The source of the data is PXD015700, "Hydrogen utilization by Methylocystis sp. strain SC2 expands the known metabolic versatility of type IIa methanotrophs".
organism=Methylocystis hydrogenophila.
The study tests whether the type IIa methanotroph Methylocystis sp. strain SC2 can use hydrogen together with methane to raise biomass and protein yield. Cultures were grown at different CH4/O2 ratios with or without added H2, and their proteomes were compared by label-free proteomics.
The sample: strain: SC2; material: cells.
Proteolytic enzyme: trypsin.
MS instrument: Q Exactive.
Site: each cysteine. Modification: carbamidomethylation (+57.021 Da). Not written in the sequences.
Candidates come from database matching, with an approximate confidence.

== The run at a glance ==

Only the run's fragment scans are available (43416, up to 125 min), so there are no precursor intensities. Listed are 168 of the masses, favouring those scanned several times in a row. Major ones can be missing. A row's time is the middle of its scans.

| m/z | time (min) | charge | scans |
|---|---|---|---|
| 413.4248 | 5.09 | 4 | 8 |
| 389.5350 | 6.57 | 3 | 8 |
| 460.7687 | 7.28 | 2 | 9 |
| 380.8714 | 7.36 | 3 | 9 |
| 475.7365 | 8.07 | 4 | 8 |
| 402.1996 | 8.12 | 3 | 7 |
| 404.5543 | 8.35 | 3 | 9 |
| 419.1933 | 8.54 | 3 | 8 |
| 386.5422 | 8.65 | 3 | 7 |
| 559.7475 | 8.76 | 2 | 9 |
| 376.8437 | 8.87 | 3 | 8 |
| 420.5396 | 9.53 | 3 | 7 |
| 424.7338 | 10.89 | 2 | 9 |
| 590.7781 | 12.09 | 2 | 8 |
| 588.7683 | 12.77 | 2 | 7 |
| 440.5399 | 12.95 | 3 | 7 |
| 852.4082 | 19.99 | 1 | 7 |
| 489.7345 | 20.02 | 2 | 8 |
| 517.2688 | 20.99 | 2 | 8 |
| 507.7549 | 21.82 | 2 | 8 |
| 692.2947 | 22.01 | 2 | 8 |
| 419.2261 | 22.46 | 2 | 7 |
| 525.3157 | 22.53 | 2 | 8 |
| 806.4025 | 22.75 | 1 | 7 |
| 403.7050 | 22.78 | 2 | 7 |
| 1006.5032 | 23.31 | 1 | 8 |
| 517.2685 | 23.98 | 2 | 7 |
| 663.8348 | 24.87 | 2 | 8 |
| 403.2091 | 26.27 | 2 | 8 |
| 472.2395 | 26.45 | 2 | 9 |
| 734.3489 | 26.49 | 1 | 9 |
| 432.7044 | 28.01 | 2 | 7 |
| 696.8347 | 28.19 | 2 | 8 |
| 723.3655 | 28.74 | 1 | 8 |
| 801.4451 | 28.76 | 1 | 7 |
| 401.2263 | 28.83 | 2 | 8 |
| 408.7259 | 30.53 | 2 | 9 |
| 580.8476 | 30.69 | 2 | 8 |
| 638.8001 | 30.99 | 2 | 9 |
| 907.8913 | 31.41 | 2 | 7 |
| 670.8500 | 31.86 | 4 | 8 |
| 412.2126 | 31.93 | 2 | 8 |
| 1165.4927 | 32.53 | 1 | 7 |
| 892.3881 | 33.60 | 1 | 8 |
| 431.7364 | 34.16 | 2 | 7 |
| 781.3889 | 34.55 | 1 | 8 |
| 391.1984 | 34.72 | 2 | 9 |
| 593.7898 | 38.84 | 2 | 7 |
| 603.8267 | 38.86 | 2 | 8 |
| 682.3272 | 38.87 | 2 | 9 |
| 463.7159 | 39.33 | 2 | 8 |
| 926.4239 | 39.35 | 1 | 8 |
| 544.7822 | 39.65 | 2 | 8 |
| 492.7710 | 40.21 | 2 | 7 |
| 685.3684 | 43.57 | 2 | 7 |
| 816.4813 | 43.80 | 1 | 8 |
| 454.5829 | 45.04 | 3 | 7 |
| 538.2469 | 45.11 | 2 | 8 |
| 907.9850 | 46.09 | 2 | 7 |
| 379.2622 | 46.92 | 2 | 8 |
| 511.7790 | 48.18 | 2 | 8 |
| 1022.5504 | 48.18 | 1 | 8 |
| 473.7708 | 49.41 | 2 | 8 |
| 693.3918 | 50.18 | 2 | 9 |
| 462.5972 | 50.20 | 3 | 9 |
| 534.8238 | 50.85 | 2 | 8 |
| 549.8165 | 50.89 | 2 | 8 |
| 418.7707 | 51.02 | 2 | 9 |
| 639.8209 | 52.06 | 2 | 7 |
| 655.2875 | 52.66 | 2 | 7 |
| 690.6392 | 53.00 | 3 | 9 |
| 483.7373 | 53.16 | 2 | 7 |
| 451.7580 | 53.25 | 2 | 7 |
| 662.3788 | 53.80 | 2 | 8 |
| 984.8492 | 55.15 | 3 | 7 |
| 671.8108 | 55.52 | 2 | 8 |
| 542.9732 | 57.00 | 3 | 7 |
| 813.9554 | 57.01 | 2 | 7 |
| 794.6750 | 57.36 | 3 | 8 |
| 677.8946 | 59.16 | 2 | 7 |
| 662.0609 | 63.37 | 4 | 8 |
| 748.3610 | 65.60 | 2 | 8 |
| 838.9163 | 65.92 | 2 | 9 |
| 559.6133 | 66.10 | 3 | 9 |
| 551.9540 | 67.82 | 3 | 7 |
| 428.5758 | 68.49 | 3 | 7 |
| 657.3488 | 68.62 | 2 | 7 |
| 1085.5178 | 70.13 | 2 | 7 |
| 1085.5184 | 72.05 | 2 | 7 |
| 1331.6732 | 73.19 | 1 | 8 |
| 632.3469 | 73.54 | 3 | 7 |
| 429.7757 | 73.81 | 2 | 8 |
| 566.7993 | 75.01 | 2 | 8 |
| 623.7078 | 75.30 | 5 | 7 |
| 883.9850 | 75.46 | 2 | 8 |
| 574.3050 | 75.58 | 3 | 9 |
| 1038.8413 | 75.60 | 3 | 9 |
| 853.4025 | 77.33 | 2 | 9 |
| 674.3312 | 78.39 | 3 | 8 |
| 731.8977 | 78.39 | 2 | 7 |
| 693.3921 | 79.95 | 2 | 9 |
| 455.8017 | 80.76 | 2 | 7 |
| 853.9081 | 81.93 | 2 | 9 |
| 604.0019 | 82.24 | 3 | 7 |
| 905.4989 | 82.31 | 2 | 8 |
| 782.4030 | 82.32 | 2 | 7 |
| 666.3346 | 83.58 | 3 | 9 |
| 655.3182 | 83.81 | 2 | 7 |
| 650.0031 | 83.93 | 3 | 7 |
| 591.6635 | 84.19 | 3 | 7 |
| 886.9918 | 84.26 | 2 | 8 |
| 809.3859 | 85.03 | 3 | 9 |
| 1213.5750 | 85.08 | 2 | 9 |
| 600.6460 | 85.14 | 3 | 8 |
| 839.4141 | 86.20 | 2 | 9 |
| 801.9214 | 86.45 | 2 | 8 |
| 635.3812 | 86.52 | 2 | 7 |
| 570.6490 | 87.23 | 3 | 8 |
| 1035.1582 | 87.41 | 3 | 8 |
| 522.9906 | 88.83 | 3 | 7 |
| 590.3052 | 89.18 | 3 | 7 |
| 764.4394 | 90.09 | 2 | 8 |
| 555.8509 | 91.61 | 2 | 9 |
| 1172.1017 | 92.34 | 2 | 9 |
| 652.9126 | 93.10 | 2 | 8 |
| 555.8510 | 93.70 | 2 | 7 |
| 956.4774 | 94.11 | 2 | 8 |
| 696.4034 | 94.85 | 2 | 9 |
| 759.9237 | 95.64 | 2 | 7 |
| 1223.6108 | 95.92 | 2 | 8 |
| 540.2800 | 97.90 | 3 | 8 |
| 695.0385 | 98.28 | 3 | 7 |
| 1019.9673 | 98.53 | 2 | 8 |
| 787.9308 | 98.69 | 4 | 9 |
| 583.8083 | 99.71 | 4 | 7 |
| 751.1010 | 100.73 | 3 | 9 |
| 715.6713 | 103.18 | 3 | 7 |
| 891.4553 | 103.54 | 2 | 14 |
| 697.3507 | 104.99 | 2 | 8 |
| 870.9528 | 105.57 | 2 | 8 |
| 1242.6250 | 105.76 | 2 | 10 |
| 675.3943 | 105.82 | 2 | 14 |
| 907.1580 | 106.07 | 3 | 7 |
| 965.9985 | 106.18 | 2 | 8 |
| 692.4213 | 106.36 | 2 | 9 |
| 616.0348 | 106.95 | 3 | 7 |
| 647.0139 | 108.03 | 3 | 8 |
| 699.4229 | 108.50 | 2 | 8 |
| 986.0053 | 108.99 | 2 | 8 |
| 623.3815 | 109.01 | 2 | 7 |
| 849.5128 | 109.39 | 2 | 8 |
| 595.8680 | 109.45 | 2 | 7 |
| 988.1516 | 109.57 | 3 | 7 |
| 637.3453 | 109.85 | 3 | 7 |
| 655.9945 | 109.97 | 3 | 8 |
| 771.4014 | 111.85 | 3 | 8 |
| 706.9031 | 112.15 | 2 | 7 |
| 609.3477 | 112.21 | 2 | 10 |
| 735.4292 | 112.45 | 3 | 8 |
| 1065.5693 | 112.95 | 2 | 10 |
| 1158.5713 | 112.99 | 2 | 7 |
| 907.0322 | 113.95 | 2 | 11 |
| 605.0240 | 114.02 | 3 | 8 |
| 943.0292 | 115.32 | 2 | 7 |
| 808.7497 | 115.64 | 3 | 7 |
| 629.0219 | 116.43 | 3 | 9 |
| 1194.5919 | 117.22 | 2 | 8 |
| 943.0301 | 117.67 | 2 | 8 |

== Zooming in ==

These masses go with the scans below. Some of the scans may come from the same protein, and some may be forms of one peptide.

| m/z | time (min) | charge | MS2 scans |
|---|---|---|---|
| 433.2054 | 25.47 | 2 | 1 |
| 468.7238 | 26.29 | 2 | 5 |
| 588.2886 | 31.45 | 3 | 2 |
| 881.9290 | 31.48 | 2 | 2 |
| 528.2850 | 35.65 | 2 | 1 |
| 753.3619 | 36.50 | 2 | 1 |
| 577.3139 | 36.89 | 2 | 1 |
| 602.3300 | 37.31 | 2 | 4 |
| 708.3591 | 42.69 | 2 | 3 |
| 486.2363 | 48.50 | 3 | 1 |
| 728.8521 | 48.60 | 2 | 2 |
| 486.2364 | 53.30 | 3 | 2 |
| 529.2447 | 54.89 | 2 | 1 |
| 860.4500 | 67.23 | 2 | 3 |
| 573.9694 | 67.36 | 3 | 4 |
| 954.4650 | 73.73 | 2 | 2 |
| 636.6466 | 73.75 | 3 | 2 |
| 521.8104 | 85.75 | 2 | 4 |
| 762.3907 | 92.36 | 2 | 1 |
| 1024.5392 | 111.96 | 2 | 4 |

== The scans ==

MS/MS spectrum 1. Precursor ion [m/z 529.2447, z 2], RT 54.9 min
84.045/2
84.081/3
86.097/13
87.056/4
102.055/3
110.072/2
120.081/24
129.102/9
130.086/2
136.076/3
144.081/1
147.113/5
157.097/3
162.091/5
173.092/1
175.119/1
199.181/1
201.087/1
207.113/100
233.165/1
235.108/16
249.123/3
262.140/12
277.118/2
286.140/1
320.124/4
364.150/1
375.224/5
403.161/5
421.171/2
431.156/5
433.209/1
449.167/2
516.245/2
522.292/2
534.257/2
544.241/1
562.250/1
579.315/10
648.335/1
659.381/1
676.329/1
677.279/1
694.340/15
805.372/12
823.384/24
Sequence: SFEDGFIDK (prob. 99%)
Source protein: K(+)-insensitive pyrophosphate-energized proton pump (hppA, A0ABX6EN50, Methylocystis rosea)
Labelled peaks:
m/z 147.113: y1
m/z 262.140: y2
m/z 375.224: y3
m/z 522.292: y4
m/z 579.315: y5
m/z 694.340: y6
m/z 823.384: y7
m/z 235.108: b2
m/z 364.150: b3
m/z 129.102: y1-H2O
m/z 130.086: y1-NH3
m/z 676.329: y6-H2O
m/z 805.372: y7-H2O
m/z 207.113: a2
m/z 249.123: int FE-CO
m/z 277.118: int FE
m/z 320.124: int DGF
m/z 433.209: int DGFI
m/z 449.167: int FEDG
m/z 84.045: immonium E-H2O
m/z 84.081: immonium K-NH3
m/z 86.097: immonium L/I
m/z 102.055: immonium E
m/z 120.081: immonium F

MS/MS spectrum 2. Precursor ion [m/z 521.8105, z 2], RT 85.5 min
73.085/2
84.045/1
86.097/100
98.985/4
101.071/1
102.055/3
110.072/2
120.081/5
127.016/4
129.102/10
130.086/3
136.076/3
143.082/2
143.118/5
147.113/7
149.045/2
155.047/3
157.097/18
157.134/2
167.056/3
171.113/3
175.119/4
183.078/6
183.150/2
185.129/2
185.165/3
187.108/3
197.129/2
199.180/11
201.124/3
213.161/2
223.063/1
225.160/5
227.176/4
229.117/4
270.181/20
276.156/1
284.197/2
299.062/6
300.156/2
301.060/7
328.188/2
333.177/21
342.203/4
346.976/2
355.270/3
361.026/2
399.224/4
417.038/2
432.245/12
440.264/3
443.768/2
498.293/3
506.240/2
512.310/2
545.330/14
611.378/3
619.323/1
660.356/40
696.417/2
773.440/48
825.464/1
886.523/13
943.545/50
Sequence: no confident match

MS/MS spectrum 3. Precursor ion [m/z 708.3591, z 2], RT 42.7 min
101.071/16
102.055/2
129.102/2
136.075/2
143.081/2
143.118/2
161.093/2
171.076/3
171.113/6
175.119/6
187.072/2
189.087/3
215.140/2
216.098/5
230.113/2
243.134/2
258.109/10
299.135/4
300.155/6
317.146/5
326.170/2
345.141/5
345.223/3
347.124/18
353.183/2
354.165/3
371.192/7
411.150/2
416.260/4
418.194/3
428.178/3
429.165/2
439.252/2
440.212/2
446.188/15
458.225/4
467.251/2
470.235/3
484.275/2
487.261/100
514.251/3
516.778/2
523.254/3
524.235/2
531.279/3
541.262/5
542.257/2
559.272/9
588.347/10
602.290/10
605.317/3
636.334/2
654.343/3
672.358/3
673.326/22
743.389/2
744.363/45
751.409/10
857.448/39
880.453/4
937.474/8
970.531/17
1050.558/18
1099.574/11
Sequence: TSQELLAADPGSAR (prob. 99%)
Source protein: K(+)-insensitive pyrophosphate-energized proton pump (hppA, A0ABX6EN50, Methylocystis rosea)
Labelled peaks:
m/z 175.119: y1
m/z 487.261: y5
m/z 602.290: y6
m/z 673.326: y7
m/z 744.363: y8
m/z 857.448: y9
m/z 970.531: y10
m/z 1099.574: y11
m/z 189.087: b2
m/z 317.146: b3
m/z 446.188: b4
m/z 559.272: b5
m/z 672.358: b6
m/z 743.389: b7
m/z 470.235: y5-NH3
m/z 605.317: y12-H2O 2+
m/z 171.076: b2-H2O
m/z 299.135: b3-H2O
m/z 428.178: b4-H2O
m/z 429.165: b4-NH3
m/z 541.262: b5-H2O
m/z 654.343: b6-H2O
m/z 161.093: a2
m/z 418.194: a4
m/z 531.279: a5
m/z 143.081: int AA
m/z 187.072: int AD
m/z 215.140: int EL-CO
m/z 216.098: int SQ
m/z 230.113: int QE-CO
m/z 243.134: int EL
m/z 258.109: int QE
m/z 345.141: int SQE
m/z 353.183: int QEL-H2O
m/z 371.192: int QEL
m/z 458.225: int SQEL
m/z 484.275: int QELL
m/z 101.071: immonium Q
m/z 102.055: immonium E

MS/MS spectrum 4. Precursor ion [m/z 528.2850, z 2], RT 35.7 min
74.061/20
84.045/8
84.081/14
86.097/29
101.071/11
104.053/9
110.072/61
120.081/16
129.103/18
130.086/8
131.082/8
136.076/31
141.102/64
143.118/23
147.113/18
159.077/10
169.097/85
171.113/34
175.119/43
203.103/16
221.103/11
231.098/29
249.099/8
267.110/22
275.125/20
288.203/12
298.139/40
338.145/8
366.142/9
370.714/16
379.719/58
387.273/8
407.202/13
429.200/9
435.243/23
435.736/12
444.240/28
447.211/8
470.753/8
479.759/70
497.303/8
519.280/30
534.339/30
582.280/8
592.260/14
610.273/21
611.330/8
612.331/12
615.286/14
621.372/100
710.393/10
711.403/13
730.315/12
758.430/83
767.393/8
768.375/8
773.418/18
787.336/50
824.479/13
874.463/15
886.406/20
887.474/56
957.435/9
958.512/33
Sequence: PAEHSFVLR (prob. 99%)
Source protein: ParA family protein (EHO51_09715, A0A3G8M5X7, Methylocystis rosea)
Labelled peaks:
m/z 175.119: y1
m/z 288.203: y2
m/z 387.273: y3
m/z 534.339: y4
m/z 621.372: y5
m/z 758.430: y6
m/z 379.719: y6 2+
m/z 887.474: y7
m/z 444.240: y7 2+
m/z 958.512: y8
m/z 479.759: y8 2+
m/z 169.097: b2
m/z 298.139: b3
m/z 768.375: b7
m/z 370.714: y6-H2O 2+
m/z 470.753: y8-H2O 2+
m/z 141.102: a2
m/z 519.280: p-H2O 2+
m/z 249.099: int EH-H2O
m/z 267.110: int EH
m/z 338.145: int AEH
m/z 84.045: immonium E-H2O
m/z 86.097: immonium L/I
m/z 110.072: immonium H
m/z 120.081: immonium F

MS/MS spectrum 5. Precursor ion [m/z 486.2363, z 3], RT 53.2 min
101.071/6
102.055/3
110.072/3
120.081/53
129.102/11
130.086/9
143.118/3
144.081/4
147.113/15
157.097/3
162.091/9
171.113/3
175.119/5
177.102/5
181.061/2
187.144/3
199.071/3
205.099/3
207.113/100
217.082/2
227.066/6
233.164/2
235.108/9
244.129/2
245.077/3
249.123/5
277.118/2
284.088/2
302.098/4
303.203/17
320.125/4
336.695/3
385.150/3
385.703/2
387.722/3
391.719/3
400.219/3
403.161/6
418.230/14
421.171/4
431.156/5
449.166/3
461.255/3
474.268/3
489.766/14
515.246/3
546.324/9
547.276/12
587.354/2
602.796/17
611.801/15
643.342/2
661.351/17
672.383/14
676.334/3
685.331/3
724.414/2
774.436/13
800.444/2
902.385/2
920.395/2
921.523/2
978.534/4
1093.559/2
Against scan 1, this peptide measures about 399.21 Da heavier. Recurring here: that scan's b2 and y1. Shifted by that mass: scan 1's y2 to 661.351 (y6 here), y3 to 774.436 (y7 here), y5 to 978.534 (y9 here), y6 to 1093.559 (y10 here).
Sequence: SFEDGFIDKDGVK (prob. 99%)
Source protein: K(+)-insensitive pyrophosphate-energized proton pump (hppA, A0ABX6EN50, Methylocystis rosea)
Labelled peaks:
m/z 147.113: y1
m/z 303.203: y3
m/z 418.230: y4
m/z 546.324: y5
m/z 661.351: y6
m/z 774.436: y7
m/z 387.722: y7 2+
m/z 461.255: y8 2+
m/z 978.534: y9
m/z 489.766: y9 2+
m/z 1093.559: y10
m/z 547.276: y10 2+
m/z 611.801: y11 2+
m/z 685.331: y12 2+
m/z 235.108: b2
m/z 129.102: y1-H2O
m/z 130.086: y1-NH3
m/z 400.219: y4-H2O
m/z 643.342: y6-H2O
m/z 602.796: y11-H2O 2+
m/z 676.334: y12-H2O 2+
m/z 207.113: a2
m/z 157.097: int GV
m/z 177.102: int GF-CO
m/z 205.099: int GF
m/z 217.082: int ED-CO
m/z 227.066: int ED-H2O
m/z 244.129: int DK
m/z 245.077: int ED
m/z 249.123: int FE-CO
m/z 277.118: int FE
m/z 284.088: int EDG-H2O
m/z 302.098: int EDG
m/z 320.125: int DGF
m/z 449.166: int FEDG
m/z 102.055: immonium E
m/z 120.081: immonium F

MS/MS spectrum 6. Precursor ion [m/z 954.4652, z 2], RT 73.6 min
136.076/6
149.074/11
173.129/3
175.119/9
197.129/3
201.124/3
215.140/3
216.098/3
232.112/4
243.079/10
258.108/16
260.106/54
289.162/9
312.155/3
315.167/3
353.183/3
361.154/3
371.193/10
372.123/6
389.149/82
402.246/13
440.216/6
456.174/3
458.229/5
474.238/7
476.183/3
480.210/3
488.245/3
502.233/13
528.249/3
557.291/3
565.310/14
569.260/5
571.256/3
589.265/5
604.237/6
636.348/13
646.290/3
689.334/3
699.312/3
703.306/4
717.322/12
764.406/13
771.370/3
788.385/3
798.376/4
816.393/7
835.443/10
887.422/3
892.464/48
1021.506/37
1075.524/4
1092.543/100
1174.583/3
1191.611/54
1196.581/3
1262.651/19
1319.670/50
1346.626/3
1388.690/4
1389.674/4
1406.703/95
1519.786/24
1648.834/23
Sequence: MQEISGAVAEGAQAYLNR (prob. 99%)
Source protein: K(+)-insensitive pyrophosphate-energized proton pump (hppA, A0ABX6EN50, Methylocystis rosea)
Labelled peaks:
m/z 175.119: y1
m/z 289.162: y2
m/z 402.246: y3
m/z 565.310: y4
m/z 636.348: y5
m/z 764.406: y6
m/z 835.443: y7
m/z 892.464: y8
m/z 1021.506: y9
m/z 1092.543: y10
m/z 1191.611: y11
m/z 1262.651: y12
m/z 1319.670: y13
m/z 1406.703: y14
m/z 1519.786: y15
m/z 1648.834: y16
m/z 260.106: b2
m/z 389.149: b3
m/z 502.233: b4
m/z 589.265: b5
m/z 646.290: b6
m/z 717.322: b7
m/z 816.393: b8
m/z 887.422: b9
m/z 1075.524: y10-NH3
m/z 1174.583: y11-NH3
m/z 1388.690: y14-H2O
m/z 1389.674: y14-NH3
m/z 243.079: b2-NH3
m/z 372.123: b3-NH3
m/z 571.256: b5-H2O
m/z 699.312: b7-H2O
m/z 798.376: b8-H2O
m/z 232.112: a2
m/z 361.154: a3
m/z 474.238: a4
m/z 689.334: a7
m/z 173.129: int IS-CO
m/z 201.124: int IS
m/z 216.098: int SGA
m/z 258.108: int QE
m/z 315.167: int SGAV
m/z 353.183: int QEI-H2O
m/z 371.193: int QEI
m/z 136.076: immonium Y

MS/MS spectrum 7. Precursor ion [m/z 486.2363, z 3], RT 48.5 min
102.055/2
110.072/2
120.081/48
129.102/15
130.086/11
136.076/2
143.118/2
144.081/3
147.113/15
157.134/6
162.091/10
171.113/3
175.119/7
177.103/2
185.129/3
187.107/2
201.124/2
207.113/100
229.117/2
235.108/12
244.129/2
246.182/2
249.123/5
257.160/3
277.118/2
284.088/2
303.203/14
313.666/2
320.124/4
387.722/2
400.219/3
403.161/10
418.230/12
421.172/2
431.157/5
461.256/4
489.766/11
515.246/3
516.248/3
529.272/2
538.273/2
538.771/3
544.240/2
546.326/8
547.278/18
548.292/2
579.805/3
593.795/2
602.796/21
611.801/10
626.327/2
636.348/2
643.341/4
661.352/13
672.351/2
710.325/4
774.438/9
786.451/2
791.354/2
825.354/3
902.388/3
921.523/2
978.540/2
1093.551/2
Same precursor as scan 5, but 5 min earlier. The peaks in common include that scan's y6, y7, y7 2+, y8 2+, y9 2+, y10, y10 2+ and y11 2+.
Sequence: SFEDGFIDKDGVK (prob. 99%)
Source protein: K(+)-insensitive pyrophosphate-energized proton pump (hppA, A0ABX6EN50, Methylocystis rosea)
Labelled peaks:
m/z 147.113: y1
m/z 246.182: y2
m/z 303.203: y3
m/z 418.230: y4
m/z 546.326: y5
m/z 661.352: y6
m/z 774.438: y7
m/z 387.722: y7 2+
m/z 461.256: y8 2+
m/z 489.766: y9 2+
m/z 1093.551: y10
m/z 547.278: y10 2+
m/z 611.801: y11 2+
m/z 235.108: b2
m/z 129.102: y1-H2O
m/z 130.086: y1-NH3
m/z 400.219: y4-H2O
m/z 643.341: y6-H2O
m/z 538.273: y10-H2O 2+
m/z 538.771: y10-NH3 2+
m/z 602.796: y11-H2O 2+
m/z 207.113: a2
m/z 201.124: int ID-CO
m/z 229.117: int ID
m/z 244.129: int DK
m/z 249.123: int FE-CO
m/z 277.118: int FE
m/z 320.124: int DGF
m/z 102.055: immonium E
m/z 120.081: immonium F

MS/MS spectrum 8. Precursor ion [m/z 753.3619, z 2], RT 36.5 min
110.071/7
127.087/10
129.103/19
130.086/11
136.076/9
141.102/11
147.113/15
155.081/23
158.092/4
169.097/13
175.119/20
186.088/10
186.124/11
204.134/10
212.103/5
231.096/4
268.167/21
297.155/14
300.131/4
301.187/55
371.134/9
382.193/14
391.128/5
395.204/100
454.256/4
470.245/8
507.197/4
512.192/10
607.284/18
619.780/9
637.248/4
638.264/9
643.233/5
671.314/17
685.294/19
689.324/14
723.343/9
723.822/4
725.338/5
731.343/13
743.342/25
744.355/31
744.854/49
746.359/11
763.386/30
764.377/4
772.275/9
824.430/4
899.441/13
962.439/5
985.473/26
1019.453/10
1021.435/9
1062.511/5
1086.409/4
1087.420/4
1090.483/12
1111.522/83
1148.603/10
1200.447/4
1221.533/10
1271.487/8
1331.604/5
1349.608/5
Sequence: PGIMAGTDRPDYGR (prob. 99%)
Source protein: K(+)-insensitive pyrophosphate-energized proton pump (hppA, A0ABX6EN50, Methylocystis rosea)
Labelled peaks:
m/z 175.119: y1
m/z 395.204: y3
m/z 607.284: y5
m/z 763.386: y6
m/z 619.780: y11 2+
m/z 155.081: b2
m/z 268.167: b3
m/z 470.245: b5
m/z 743.342: b8
m/z 899.441: b9
m/z 1111.522: b11
m/z 1331.604: b13
m/z 158.092: y1-NH3
m/z 746.359: y6-NH3
m/z 962.439: y8-NH3
m/z 1019.453: y9-NH3
m/z 1221.533: y11-NH3
m/z 127.087: a2
m/z 744.355: p-H2O 2+
m/z 744.854: p-NH3 2+
m/z 136.076: immonium Y

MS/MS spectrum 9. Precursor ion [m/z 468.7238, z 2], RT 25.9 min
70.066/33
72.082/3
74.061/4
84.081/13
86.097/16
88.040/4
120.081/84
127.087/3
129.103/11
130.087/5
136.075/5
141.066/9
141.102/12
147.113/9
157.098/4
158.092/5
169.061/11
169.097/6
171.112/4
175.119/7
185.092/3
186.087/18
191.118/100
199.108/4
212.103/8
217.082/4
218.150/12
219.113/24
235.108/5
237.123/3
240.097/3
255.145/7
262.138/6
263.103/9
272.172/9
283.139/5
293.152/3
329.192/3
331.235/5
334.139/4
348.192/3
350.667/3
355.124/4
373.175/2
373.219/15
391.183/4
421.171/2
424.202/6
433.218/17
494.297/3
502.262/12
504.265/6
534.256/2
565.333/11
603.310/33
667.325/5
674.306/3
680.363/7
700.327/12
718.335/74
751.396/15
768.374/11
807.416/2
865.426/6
Sequence: AFDTETPR (prob. 99%)
Source protein: ParA family protein (EHO51_09715, A0A3G8M5X7, Methylocystis rosea)
Labelled peaks:
m/z 175.119: y1
m/z 272.172: y2
m/z 373.219: y3
m/z 502.262: y4
m/z 603.310: y5
m/z 718.335: y6
m/z 219.113: b2
m/z 334.139: b3
m/z 158.092: y1-NH3
m/z 255.145: y2-NH3
m/z 293.152: y5-H2O 2+
m/z 700.327: y6-H2O
m/z 350.667: y6-H2O 2+
m/z 424.202: y7-H2O 2+
m/z 191.118: a2
m/z 171.112: int TP-CO
m/z 199.108: int TP
m/z 217.082: int DT
m/z 235.108: int FD-CO
m/z 263.103: int FD
m/z 70.066: immonium P
m/z 74.061: immonium T
m/z 88.040: immonium D
m/z 120.081: immonium F
Probably co-isolated: APTYIEDK (2+, m/z 468.74): y1 147.113, b2 169.097, y2 262.138, y3 391.183, y4 504.265, y5 667.325, y6 768.374, y7 865.426

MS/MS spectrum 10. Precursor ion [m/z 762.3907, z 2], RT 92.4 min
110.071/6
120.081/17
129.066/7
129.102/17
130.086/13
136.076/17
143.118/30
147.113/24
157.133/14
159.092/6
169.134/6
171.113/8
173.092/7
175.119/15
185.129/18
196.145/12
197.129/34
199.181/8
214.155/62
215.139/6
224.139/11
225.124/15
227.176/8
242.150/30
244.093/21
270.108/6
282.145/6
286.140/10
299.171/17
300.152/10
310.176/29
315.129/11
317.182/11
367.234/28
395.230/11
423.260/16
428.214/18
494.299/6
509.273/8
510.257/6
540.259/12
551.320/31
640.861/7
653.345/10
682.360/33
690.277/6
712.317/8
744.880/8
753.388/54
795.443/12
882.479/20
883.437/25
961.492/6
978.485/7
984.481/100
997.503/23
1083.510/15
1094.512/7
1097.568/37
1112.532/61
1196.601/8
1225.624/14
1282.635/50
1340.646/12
Sequence: QLGIDDSIMGALYK (prob. 99%)
Source protein: K(+)-insensitive pyrophosphate-energized proton pump (hppA, A0ABX6EN50, Methylocystis rosea)
Labelled peaks:
m/z 147.113: y1
m/z 310.176: y2
m/z 423.260: y3
m/z 494.299: y4
m/z 551.320: y5
m/z 682.360: y6
m/z 795.443: y7
m/z 882.479: y8
m/z 997.503: y9
m/z 1112.532: y10
m/z 1225.624: y11
m/z 1282.635: y12
m/z 242.150: b2
m/z 299.171: b3
m/z 129.102: y1-H2O
m/z 130.086: y1-NH3
m/z 1094.512: y10-H2O
m/z 224.139: b2-H2O
m/z 225.124: b2-NH3
m/z 282.145: b3-NH3
m/z 395.230: b4-NH3
m/z 509.273: b5-H2O
m/z 510.257: b5-NH3
m/z 712.317: b7-NH3
m/z 1083.510: b11-H2O
m/z 1196.601: b12-H2O
m/z 214.155: a2
m/z 753.388: p-H2O 2+
m/z 129.066: int GA
m/z 143.118: int LG-CO
m/z 171.113: int LG
m/z 286.140: int GID
m/z 136.076: immonium Y
Probably co-isolated: LADQITETLSFMR (2+, m/z 762.89): y1 175.119, b2 185.129, b4 428.214, y4 540.259, y5 653.345, y7 883.437, y8 984.481, y9 1097.568, y11 1340.646

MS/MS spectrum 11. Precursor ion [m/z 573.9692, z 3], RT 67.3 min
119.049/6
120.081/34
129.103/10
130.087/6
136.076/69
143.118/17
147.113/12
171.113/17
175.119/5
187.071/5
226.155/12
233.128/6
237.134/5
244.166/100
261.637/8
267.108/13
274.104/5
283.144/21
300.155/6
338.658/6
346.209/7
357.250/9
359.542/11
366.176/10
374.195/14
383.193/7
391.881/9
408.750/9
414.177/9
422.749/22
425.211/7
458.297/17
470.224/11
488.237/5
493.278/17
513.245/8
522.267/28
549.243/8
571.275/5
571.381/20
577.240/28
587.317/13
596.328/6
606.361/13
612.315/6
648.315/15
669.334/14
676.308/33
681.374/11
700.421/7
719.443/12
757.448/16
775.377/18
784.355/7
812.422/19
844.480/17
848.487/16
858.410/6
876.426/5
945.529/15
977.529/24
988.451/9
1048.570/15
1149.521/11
Sequence: YFEHVVTSGEITIPK (prob. 99%)
Source protein: ParA family protein (EHO51_09715, A0A3G8M5X7, Methylocystis rosea)
Labelled peaks:
m/z 147.113: y1
m/z 244.166: y2
m/z 357.250: y3
m/z 458.297: y4
m/z 571.381: y5
m/z 700.421: y6
m/z 757.448: y7
m/z 844.480: y8
m/z 945.529: y9
m/z 577.240: b4
m/z 676.308: b5
m/z 338.658: b5 2+
m/z 775.377: b6
m/z 876.426: b7
m/z 1149.521: b10
m/z 129.103: y1-H2O
m/z 130.087: y1-NH3
m/z 226.155: y2-H2O
m/z 858.410: b7-H2O
m/z 283.144: a2
m/z 549.243: a4
m/z 648.315: a5
m/z 187.071: int GE
m/z 237.134: int HV
m/z 267.108: int EH
m/z 274.104: int SGE
m/z 366.176: int EHV
m/z 414.177: int FEH
m/z 513.245: int FEHV
m/z 120.081: immonium F
m/z 136.076: immonium Y
Probably co-isolated: VAEELIFGAAK (2+, m/z 574.32): b2 171.113, b3 300.155, y4 346.209, y5 493.278, y6 606.361, y7 719.443, y8 848.487, y9 977.529, y10 1048.570

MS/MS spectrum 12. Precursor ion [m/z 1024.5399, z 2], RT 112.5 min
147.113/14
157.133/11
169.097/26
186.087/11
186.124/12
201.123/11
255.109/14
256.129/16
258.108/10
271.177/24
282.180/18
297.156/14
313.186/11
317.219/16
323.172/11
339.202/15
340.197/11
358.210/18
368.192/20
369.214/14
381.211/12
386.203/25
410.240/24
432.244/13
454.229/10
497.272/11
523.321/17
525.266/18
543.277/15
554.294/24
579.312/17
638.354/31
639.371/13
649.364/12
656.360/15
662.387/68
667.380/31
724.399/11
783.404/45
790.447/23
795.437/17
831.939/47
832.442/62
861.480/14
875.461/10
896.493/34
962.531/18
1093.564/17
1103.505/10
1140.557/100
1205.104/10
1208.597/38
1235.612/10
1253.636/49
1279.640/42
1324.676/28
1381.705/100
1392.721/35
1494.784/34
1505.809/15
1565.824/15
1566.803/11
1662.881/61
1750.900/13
Sequence: AGGLSPALGALDEIGFFDAVK (prob. 99%)
Source protein: ParA family protein (EHO51_09715, A0A3G8M5X7, Methylocystis rosea)
Labelled peaks:
m/z 147.113: y1
m/z 317.219: y3
m/z 432.244: y4
m/z 579.312: y5
m/z 783.404: y7
m/z 896.493: y8
m/z 1140.557: y10
m/z 1253.636: y11
m/z 1324.676: y12
m/z 1381.705: y13
m/z 1494.784: y14
m/z 1565.824: y15
m/z 1662.881: y16
m/z 831.939: y16 2+
m/z 875.461: y17 2+
m/z 186.087: b3
m/z 386.203: b5
m/z 554.294: b7
m/z 667.380: b8
m/z 724.399: b9
m/z 795.437: b10
m/z 368.192: b5-H2O
m/z 649.364: b8-H2O
m/z 358.210: a5
m/z 169.097: int PA
m/z 201.123: int LS
m/z 256.129: int SPA
m/z 282.180: int PAL
m/z 339.202: int PALG
m/z 369.214: int LSPA
m/z 410.240: int PALGA
m/z 523.321: int PALGAL
m/z 832.442: y16 2+ M+1
Probably co-isolated: AIAGETILADMTAGAPALSFK (2+, m/z 1024.54): b4 313.186, y3 381.211, b6 543.277, b7 656.360, y6 662.387, y8 790.447, y9 861.480, y10 962.531, y12 1208.597, y13 1279.640, y14 1392.721, y15 1505.809

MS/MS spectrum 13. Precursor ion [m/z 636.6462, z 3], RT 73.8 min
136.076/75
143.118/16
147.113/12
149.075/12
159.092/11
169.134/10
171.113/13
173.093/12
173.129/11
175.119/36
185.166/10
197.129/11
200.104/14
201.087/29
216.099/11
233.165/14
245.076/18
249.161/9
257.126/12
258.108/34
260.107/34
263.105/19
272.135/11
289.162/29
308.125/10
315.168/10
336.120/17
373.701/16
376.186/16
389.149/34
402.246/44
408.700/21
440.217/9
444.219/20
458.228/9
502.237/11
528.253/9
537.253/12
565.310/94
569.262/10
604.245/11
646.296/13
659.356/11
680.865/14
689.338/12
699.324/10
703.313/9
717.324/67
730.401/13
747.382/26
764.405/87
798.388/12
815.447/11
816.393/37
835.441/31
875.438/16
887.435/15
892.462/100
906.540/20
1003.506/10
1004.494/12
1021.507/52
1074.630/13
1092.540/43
Same neutral mass as scan 6, at another charge and at about the same time. The peaks in common include scan 6's y2, y3, y4, y6, y7, y8, y9 and y10.
Sequence: MQEISGAVAEGAQAYLNR (prob. 99%)
Source protein: K(+)-insensitive pyrophosphate-energized proton pump (hppA, A0ABX6EN50, Methylocystis rosea)
Labelled peaks:
m/z 175.119: y1
m/z 289.162: y2
m/z 402.246: y3
m/z 565.310: y4
m/z 764.405: y6
m/z 835.441: y7
m/z 892.462: y8
m/z 1021.507: y9
m/z 1092.540: y10
m/z 260.107: b2
m/z 389.149: b3
m/z 502.237: b4
m/z 717.324: b7
m/z 816.393: b8
m/z 887.435: b9
m/z 272.135: y2-NH3
m/z 747.382: y6-NH3
m/z 875.438: y8-NH3
m/z 798.388: b8-H2O
m/z 143.118: int AV-CO
m/z 171.113: int AV
m/z 173.093: int AE-CO
m/z 200.104: int AQ
m/z 201.087: int AE
m/z 216.099: int SGA
m/z 257.126: int GAQ
m/z 258.108: int QE
m/z 315.168: int SGAV
m/z 458.228: int QEIS
m/z 136.076: immonium Y

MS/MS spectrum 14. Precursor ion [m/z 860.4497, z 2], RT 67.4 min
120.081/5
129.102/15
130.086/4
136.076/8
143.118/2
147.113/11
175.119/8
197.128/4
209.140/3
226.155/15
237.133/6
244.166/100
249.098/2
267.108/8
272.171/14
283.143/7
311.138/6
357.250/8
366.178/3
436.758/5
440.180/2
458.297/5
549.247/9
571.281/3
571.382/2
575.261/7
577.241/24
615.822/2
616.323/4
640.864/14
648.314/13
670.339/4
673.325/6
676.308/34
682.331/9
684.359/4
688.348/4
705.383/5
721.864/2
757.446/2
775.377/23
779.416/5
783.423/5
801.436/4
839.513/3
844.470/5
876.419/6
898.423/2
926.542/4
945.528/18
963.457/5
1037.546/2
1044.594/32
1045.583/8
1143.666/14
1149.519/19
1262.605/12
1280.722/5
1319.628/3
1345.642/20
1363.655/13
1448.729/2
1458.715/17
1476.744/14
The same neutral mass as scan 11, in a different charge state and at about the same time. The peaks in common include scan 11's y1, y2, y3, y4, y5, y7, y8 and y9.
Sequence: YFEHVVTSGEITIPK (prob. 99%)
Source protein: ParA family protein (EHO51_09715, A0A3G8M5X7, Methylocystis rosea)
Labelled peaks:
m/z 147.113: y1
m/z 244.166: y2
m/z 357.250: y3
m/z 458.297: y4
m/z 571.382: y5
m/z 757.446: y7
m/z 844.470: y8
m/z 945.528: y9
m/z 1044.594: y10
m/z 1143.666: y11
m/z 1280.722: y12
m/z 640.864: y12 2+
m/z 705.383: y13 2+
m/z 311.138: b2
m/z 440.180: b3
m/z 577.241: b4
m/z 676.308: b5
m/z 775.377: b6
m/z 876.419: b7
m/z 963.457: b8
m/z 1149.519: b10
m/z 575.261: b10 2+
m/z 1262.605: b11
m/z 1363.655: b12
m/z 682.331: b12 2+
m/z 1476.744: b13
m/z 129.102: y1-H2O
m/z 130.086: y1-NH3
m/z 226.155: y2-H2O
m/z 1345.642: b12-H2O
m/z 673.325: b12-H2O 2+
m/z 1458.715: b13-H2O
m/z 283.143: a2
m/z 549.247: a4
m/z 648.314: a5
m/z 209.140: int HV-CO
m/z 237.133: int HV
m/z 249.098: int EH-H2O
m/z 267.108: int EH
m/z 366.178: int EHV
m/z 120.081: immonium F
m/z 136.076: immonium Y

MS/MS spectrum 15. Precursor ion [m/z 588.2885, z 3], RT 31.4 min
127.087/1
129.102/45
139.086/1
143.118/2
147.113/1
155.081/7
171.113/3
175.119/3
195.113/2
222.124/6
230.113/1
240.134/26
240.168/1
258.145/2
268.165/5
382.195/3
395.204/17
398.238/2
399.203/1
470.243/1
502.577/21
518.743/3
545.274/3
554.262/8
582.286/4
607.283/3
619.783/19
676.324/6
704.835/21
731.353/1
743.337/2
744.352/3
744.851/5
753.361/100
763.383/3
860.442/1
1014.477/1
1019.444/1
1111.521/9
Relative to scan 8, this peptide measures about 257.13 Da heavier. Shared peaks include scan 8's y1, y3, y5, y6 and y11 2+.
Sequence: EKPGIMAGTDRPDYGR (prob. 99%)
Source protein: K(+)-insensitive pyrophosphate-energized proton pump (hppA, A0ABX6EN50, Methylocystis rosea)
Labelled peaks:
m/z 175.119: y1
m/z 395.204: y3
m/z 607.283: y5
m/z 763.383: y6
m/z 382.195: y6 2+
m/z 518.743: y9 2+
m/z 554.262: y10 2+
m/z 619.783: y11 2+
m/z 676.324: y12 2+
m/z 704.835: y13 2+
m/z 753.361: y14 2+
m/z 502.577: y14 3+
m/z 545.274: y15 3+
m/z 258.145: b2
m/z 1019.444: y9-NH3
m/z 744.352: y14-H2O 2+
m/z 744.851: y14-NH3 2+
m/z 240.134: b2-H2O
m/z 582.286: p-H2O 3+
m/z 127.087: int PG-CO
m/z 143.118: int GI-CO
m/z 155.081: int PG
m/z 171.113: int GI
m/z 230.113: int AGT
m/z 268.165: int PGI
m/z 399.203: int PGIM
m/z 470.243: int PGIMA

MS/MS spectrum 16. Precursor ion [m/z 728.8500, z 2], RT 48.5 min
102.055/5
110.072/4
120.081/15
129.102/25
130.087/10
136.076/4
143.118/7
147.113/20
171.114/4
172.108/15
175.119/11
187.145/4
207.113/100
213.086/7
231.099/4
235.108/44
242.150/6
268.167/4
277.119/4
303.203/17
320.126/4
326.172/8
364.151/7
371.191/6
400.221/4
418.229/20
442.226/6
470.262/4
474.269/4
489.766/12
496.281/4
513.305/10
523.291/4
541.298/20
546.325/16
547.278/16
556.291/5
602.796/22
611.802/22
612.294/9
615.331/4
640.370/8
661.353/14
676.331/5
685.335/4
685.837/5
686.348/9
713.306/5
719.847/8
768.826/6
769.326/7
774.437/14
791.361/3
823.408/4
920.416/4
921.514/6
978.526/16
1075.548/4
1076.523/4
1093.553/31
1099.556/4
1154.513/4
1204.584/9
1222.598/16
Same neutral mass as scan 5, at another charge, but 5 min earlier. Shared peaks include that scan's y6, y7, y9, y9 2+, y10, y10 2+, y11 2+ and y12 2+.
Sequence: SFEDGFIDKDGVK (prob. 99%)
Source protein: K(+)-insensitive pyrophosphate-energized proton pump (hppA, A0ABX6EN50, Methylocystis rosea)
Labelled peaks:
m/z 147.113: y1
m/z 303.203: y3
m/z 418.229: y4
m/z 546.325: y5
m/z 661.353: y6
m/z 774.437: y7
m/z 978.526: y9
m/z 489.766: y9 2+
m/z 1093.553: y10
m/z 547.278: y10 2+
m/z 1222.598: y11
m/z 611.802: y11 2+
m/z 685.335: y12 2+
m/z 235.108: b2
m/z 364.151: b3
m/z 129.102: y1-H2O
m/z 130.087: y1-NH3
m/z 400.221: y4-H2O
m/z 1075.548: y10-H2O
m/z 1076.523: y10-NH3
m/z 1204.584: y11-H2O
m/z 602.796: y11-H2O 2+
m/z 676.331: y12-H2O 2+
m/z 207.113: a2
m/z 719.847: p-H2O 2+
m/z 277.119: int FE
m/z 320.126: int DGF
m/z 102.055: immonium E
m/z 120.081: immonium F
m/z 685.837: y12 2+ M+1

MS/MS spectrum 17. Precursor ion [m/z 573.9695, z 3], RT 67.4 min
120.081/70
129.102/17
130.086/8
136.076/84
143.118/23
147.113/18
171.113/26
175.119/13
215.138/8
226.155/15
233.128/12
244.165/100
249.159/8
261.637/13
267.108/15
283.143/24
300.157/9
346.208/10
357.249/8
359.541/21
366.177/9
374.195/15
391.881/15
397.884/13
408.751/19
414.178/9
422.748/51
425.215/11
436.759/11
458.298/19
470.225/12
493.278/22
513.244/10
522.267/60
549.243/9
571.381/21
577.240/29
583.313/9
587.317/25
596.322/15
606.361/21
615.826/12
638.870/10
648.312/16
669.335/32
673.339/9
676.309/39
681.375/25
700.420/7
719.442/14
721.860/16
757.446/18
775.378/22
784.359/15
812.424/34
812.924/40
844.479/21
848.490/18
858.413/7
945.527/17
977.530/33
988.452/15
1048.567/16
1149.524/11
Same precursor as scan 11 and at about the same time. Shared peaks include that scan's y2, y3, y4, y5, y6, y7, y8 and y9.
Sequence: YFEHVVTSGEITIPK (prob. 99%)
Source protein: ParA family protein (EHO51_09715, A0A3G8M5X7, Methylocystis rosea)
Labelled peaks:
m/z 147.113: y1
m/z 244.165: y2
m/z 357.249: y3
m/z 458.298: y4
m/z 571.381: y5
m/z 700.420: y6
m/z 757.446: y7
m/z 844.479: y8
m/z 945.527: y9
m/z 577.240: b4
m/z 676.309: b5
m/z 775.378: b6
m/z 1149.524: b10
m/z 129.102: y1-H2O
m/z 130.086: y1-NH3
m/z 226.155: y2-H2O
m/z 858.413: b7-H2O
m/z 283.143: a2
m/z 549.243: a4
m/z 648.312: a5
m/z 215.138: int IT
m/z 267.108: int EH
m/z 366.177: int EHV
m/z 414.178: int FEH
m/z 513.244: int FEHV
m/z 120.081: immonium F
m/z 136.076: immonium Y
Probably co-isolated: VAEELIFGAAK (2+, m/z 574.32): b2 171.113, b3 300.157, y4 346.208, y5 493.278, y6 606.361, y7 719.442, y8 848.490, y9 977.530, y10 1048.567

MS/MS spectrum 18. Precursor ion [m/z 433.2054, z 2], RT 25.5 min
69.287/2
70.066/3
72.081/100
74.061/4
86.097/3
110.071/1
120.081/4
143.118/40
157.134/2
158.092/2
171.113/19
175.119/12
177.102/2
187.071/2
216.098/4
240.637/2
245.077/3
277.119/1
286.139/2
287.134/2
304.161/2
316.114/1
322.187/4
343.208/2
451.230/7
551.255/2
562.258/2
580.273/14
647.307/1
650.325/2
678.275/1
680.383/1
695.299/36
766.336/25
Sequence: VADEFER (prob. 99%)
Source protein: ParA family protein (EHO51_09715, A0A3G8M5X7, Methylocystis rosea)
Labelled peaks:
m/z 175.119: y1
m/z 304.161: y2
m/z 451.230: y3
m/z 580.273: y4
m/z 695.299: y5
m/z 766.336: y6
m/z 171.113: b2
m/z 286.139: b3
m/z 158.092: y1-NH3
m/z 287.134: y2-NH3
m/z 562.258: y4-H2O
m/z 678.275: y5-NH3
m/z 143.118: a2
m/z 187.071: int AD
m/z 245.077: int DE
m/z 277.119: int EF
m/z 316.114: int ADE
m/z 72.081: immonium V
m/z 120.081: immonium F

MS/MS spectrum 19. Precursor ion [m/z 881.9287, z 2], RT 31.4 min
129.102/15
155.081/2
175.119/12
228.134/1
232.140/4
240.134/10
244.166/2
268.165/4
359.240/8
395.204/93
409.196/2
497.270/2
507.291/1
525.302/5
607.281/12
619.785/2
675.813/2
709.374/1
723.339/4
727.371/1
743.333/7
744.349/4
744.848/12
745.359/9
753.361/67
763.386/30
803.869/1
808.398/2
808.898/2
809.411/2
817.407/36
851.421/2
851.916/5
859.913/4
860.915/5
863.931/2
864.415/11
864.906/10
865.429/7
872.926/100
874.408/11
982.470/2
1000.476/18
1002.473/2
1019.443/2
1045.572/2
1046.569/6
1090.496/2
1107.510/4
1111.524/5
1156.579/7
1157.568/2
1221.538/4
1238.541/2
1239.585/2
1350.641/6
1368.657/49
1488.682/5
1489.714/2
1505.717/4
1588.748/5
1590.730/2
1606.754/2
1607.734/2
The same neutral mass as scan 15, in a different charge state and at about the same time. Recurring here: scan 15's y1, y3, y5, y6, y11 2+ and y14 2+.
Sequence: EKPGIMAGTDRPDYGR (prob. 99%)
Source protein: K(+)-insensitive pyrophosphate-energized proton pump (hppA, A0ABX6EN50, Methylocystis rosea)
Labelled peaks:
m/z 175.119: y1
m/z 232.140: y2
m/z 395.204: y3
m/z 607.281: y5
m/z 763.386: y6
m/z 1107.510: y10
m/z 619.785: y11 2+
m/z 1505.717: y14
m/z 753.361: y14 2+
m/z 817.407: y15 2+
m/z 525.302: b5
m/z 1000.476: b10
m/z 1156.579: b11
m/z 1368.657: b13
m/z 1588.748: b15
m/z 1019.443: y9-NH3
m/z 1090.496: y10-NH3
m/z 1221.538: y11-NH3
m/z 1488.682: y14-NH3
m/z 744.349: y14-H2O 2+
m/z 744.848: y14-NH3 2+
m/z 808.398: y15-H2O 2+
m/z 808.898: y15-NH3 2+
m/z 240.134: b2-H2O
m/z 507.291: b5-H2O
m/z 709.374: b7-H2O
m/z 982.470: b10-H2O
m/z 1350.641: b13-H2O
m/z 872.926: p-H2O 2+
m/z 155.081: int PG
m/z 268.165: int PGI

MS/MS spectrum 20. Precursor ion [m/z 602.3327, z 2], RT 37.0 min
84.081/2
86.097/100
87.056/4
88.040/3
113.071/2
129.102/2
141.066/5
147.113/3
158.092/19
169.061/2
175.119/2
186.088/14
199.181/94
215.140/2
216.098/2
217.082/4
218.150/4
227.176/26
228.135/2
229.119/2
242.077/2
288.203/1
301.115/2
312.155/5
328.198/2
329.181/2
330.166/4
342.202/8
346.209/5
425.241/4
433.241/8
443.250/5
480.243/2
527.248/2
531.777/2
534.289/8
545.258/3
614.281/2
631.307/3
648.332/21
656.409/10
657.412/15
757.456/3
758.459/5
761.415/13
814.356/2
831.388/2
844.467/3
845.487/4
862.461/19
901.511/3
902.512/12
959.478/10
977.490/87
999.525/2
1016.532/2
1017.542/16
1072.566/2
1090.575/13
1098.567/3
Sequence: IIDTLNTSQAK (prob. 99%)
Source protein: ParA family protein (EHO51_09715, A0A3G8M5X7, Methylocystis rosea)
Labelled peaks:
m/z 147.113: y1
m/z 218.150: y2
m/z 346.209: y3
m/z 433.241: y4
m/z 534.289: y5
m/z 648.332: y6
m/z 761.415: y7
m/z 862.461: y8
m/z 977.490: y9
m/z 1090.575: y10
m/z 227.176: b2
m/z 342.202: b3
m/z 443.250: b4
m/z 129.102: y1-H2O
m/z 328.198: y3-H2O
m/z 329.181: y3-NH3
m/z 631.307: y6-NH3
m/z 959.478: y9-H2O
m/z 480.243: y9-H2O 2+
m/z 1072.566: y10-H2O
m/z 425.241: b4-H2O
m/z 199.181: a2
m/z 215.140: int TL
m/z 216.098: int NT
m/z 217.082: int DT
m/z 228.135: int LN
m/z 229.119: int ID
m/z 312.155: int IDT-H2O
m/z 330.166: int IDT
m/z 84.081: immonium K-NH3
m/z 86.097: immonium L/I
m/z 87.056: immonium N
m/z 88.040: immonium D

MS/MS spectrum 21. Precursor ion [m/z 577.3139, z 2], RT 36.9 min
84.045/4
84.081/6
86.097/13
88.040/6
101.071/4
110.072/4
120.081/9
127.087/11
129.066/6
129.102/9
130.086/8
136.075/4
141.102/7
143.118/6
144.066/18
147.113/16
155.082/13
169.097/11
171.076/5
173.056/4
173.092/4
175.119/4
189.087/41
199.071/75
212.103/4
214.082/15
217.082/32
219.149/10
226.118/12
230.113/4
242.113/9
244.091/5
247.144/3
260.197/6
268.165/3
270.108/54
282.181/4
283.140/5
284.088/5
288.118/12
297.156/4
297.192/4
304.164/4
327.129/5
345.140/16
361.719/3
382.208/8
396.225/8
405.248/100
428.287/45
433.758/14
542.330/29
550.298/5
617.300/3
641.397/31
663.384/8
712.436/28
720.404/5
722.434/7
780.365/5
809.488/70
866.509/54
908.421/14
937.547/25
Sequence: DTAGPAVNPAIK (prob. 99%)
Source protein: K(+)-insensitive pyrophosphate-energized proton pump (hppA, A0ABX6EN50, Methylocystis rosea)
Labelled peaks:
m/z 147.113: y1
m/z 260.197: y2
m/z 428.287: y4
m/z 542.330: y5
m/z 641.397: y6
m/z 712.436: y7
m/z 809.488: y8
m/z 405.248: y8 2+
m/z 866.509: y9
m/z 433.758: y9 2+
m/z 937.547: y10
m/z 217.082: b2
m/z 288.118: b3
m/z 345.140: b4
m/z 129.102: y1-H2O
m/z 130.086: y1-NH3
m/z 199.071: b2-H2O
m/z 270.108: b3-H2O
m/z 327.129: b4-H2O
m/z 88.040: a1
m/z 189.087: a2
m/z 101.071: int AG-CO
m/z 127.087: int GP-CO
m/z 129.066: int AG
m/z 141.102: int PA-CO
m/z 155.082: int GP
m/z 169.097: int PA
m/z 173.092: int TA
m/z 212.103: int NP
m/z 226.118: int AGP
m/z 230.113: int TAG
m/z 268.165: int PAV
m/z 282.181: int PAI
m/z 283.140: int NPA
m/z 297.156: int AGPA
m/z 382.208: int PAVN
m/z 396.225: int NPAI
m/z 550.298: int PAVNPA
m/z 84.081: immonium K-NH3
m/z 86.097: immonium L/I

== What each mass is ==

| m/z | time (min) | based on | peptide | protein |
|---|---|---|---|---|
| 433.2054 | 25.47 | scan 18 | VADEFER | ParA family protein (A0A3G8M5X7) |
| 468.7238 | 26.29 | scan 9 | AFDTETPR | ParA family protein (A0A3G8M5X7) |
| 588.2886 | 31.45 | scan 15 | EKPGIMAGTDRPDYGR | hppA |
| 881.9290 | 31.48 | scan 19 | EKPGIMAGTDRPDYGR | hppA |
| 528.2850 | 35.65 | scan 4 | PAEHSFVLR | ParA family protein (A0A3G8M5X7) |
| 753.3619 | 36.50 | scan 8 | PGIMAGTDRPDYGR | hppA |
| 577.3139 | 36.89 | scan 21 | DTAGPAVNPAIK | hppA |
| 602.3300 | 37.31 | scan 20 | IIDTLNTSQAK | ParA family protein (A0A3G8M5X7) |
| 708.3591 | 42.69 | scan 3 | TSQELLAADPGSAR | hppA |
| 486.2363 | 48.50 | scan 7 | SFEDGFIDKDGVK | hppA |
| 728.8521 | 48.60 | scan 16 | SFEDGFIDKDGVK | hppA |
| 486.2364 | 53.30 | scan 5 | SFEDGFIDKDGVK | hppA |
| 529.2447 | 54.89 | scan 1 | SFEDGFIDK | hppA |
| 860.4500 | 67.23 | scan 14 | YFEHVVTSGEITIPK | ParA family protein (A0A3G8M5X7) |
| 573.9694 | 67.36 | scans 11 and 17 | YFEHVVTSGEITIPK | ParA family protein (A0A3G8M5X7) |
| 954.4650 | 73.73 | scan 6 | MQEISGAVAEGAQAYLNR | hppA |
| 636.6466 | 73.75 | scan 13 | MQEISGAVAEGAQAYLNR | hppA |
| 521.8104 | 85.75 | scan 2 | not assigned | - |
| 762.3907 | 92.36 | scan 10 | QLGIDDSIMGALYK | hppA |
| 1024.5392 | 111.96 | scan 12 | AGGLSPALGALDEIGFFDAVK | ParA family protein (A0A3G8M5X7) |

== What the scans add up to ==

- Scans 1, 3, 5, 6, 7, 8, 10, 13, 15, 16, 19 and 21: 8 peptides of K(+)-insensitive pyrophosphate-energized proton pump (hppA, A0ABX6EN50, Methylocystis rosea). These scans cover residues 20-51, 300-313, 576-591, 666-678 and 701-712 of its 727 residues.
- Scans 4, 9, 11, 12, 14, 17, 18 and 20: 6 peptides of ParA family protein (EHO51_09715, A0A3G8M5X7, Methylocystis rosea). These scans cover residues 72-79, 104-114, 122-142, 199-213, 242-250 and 260-266 of its 278 residues.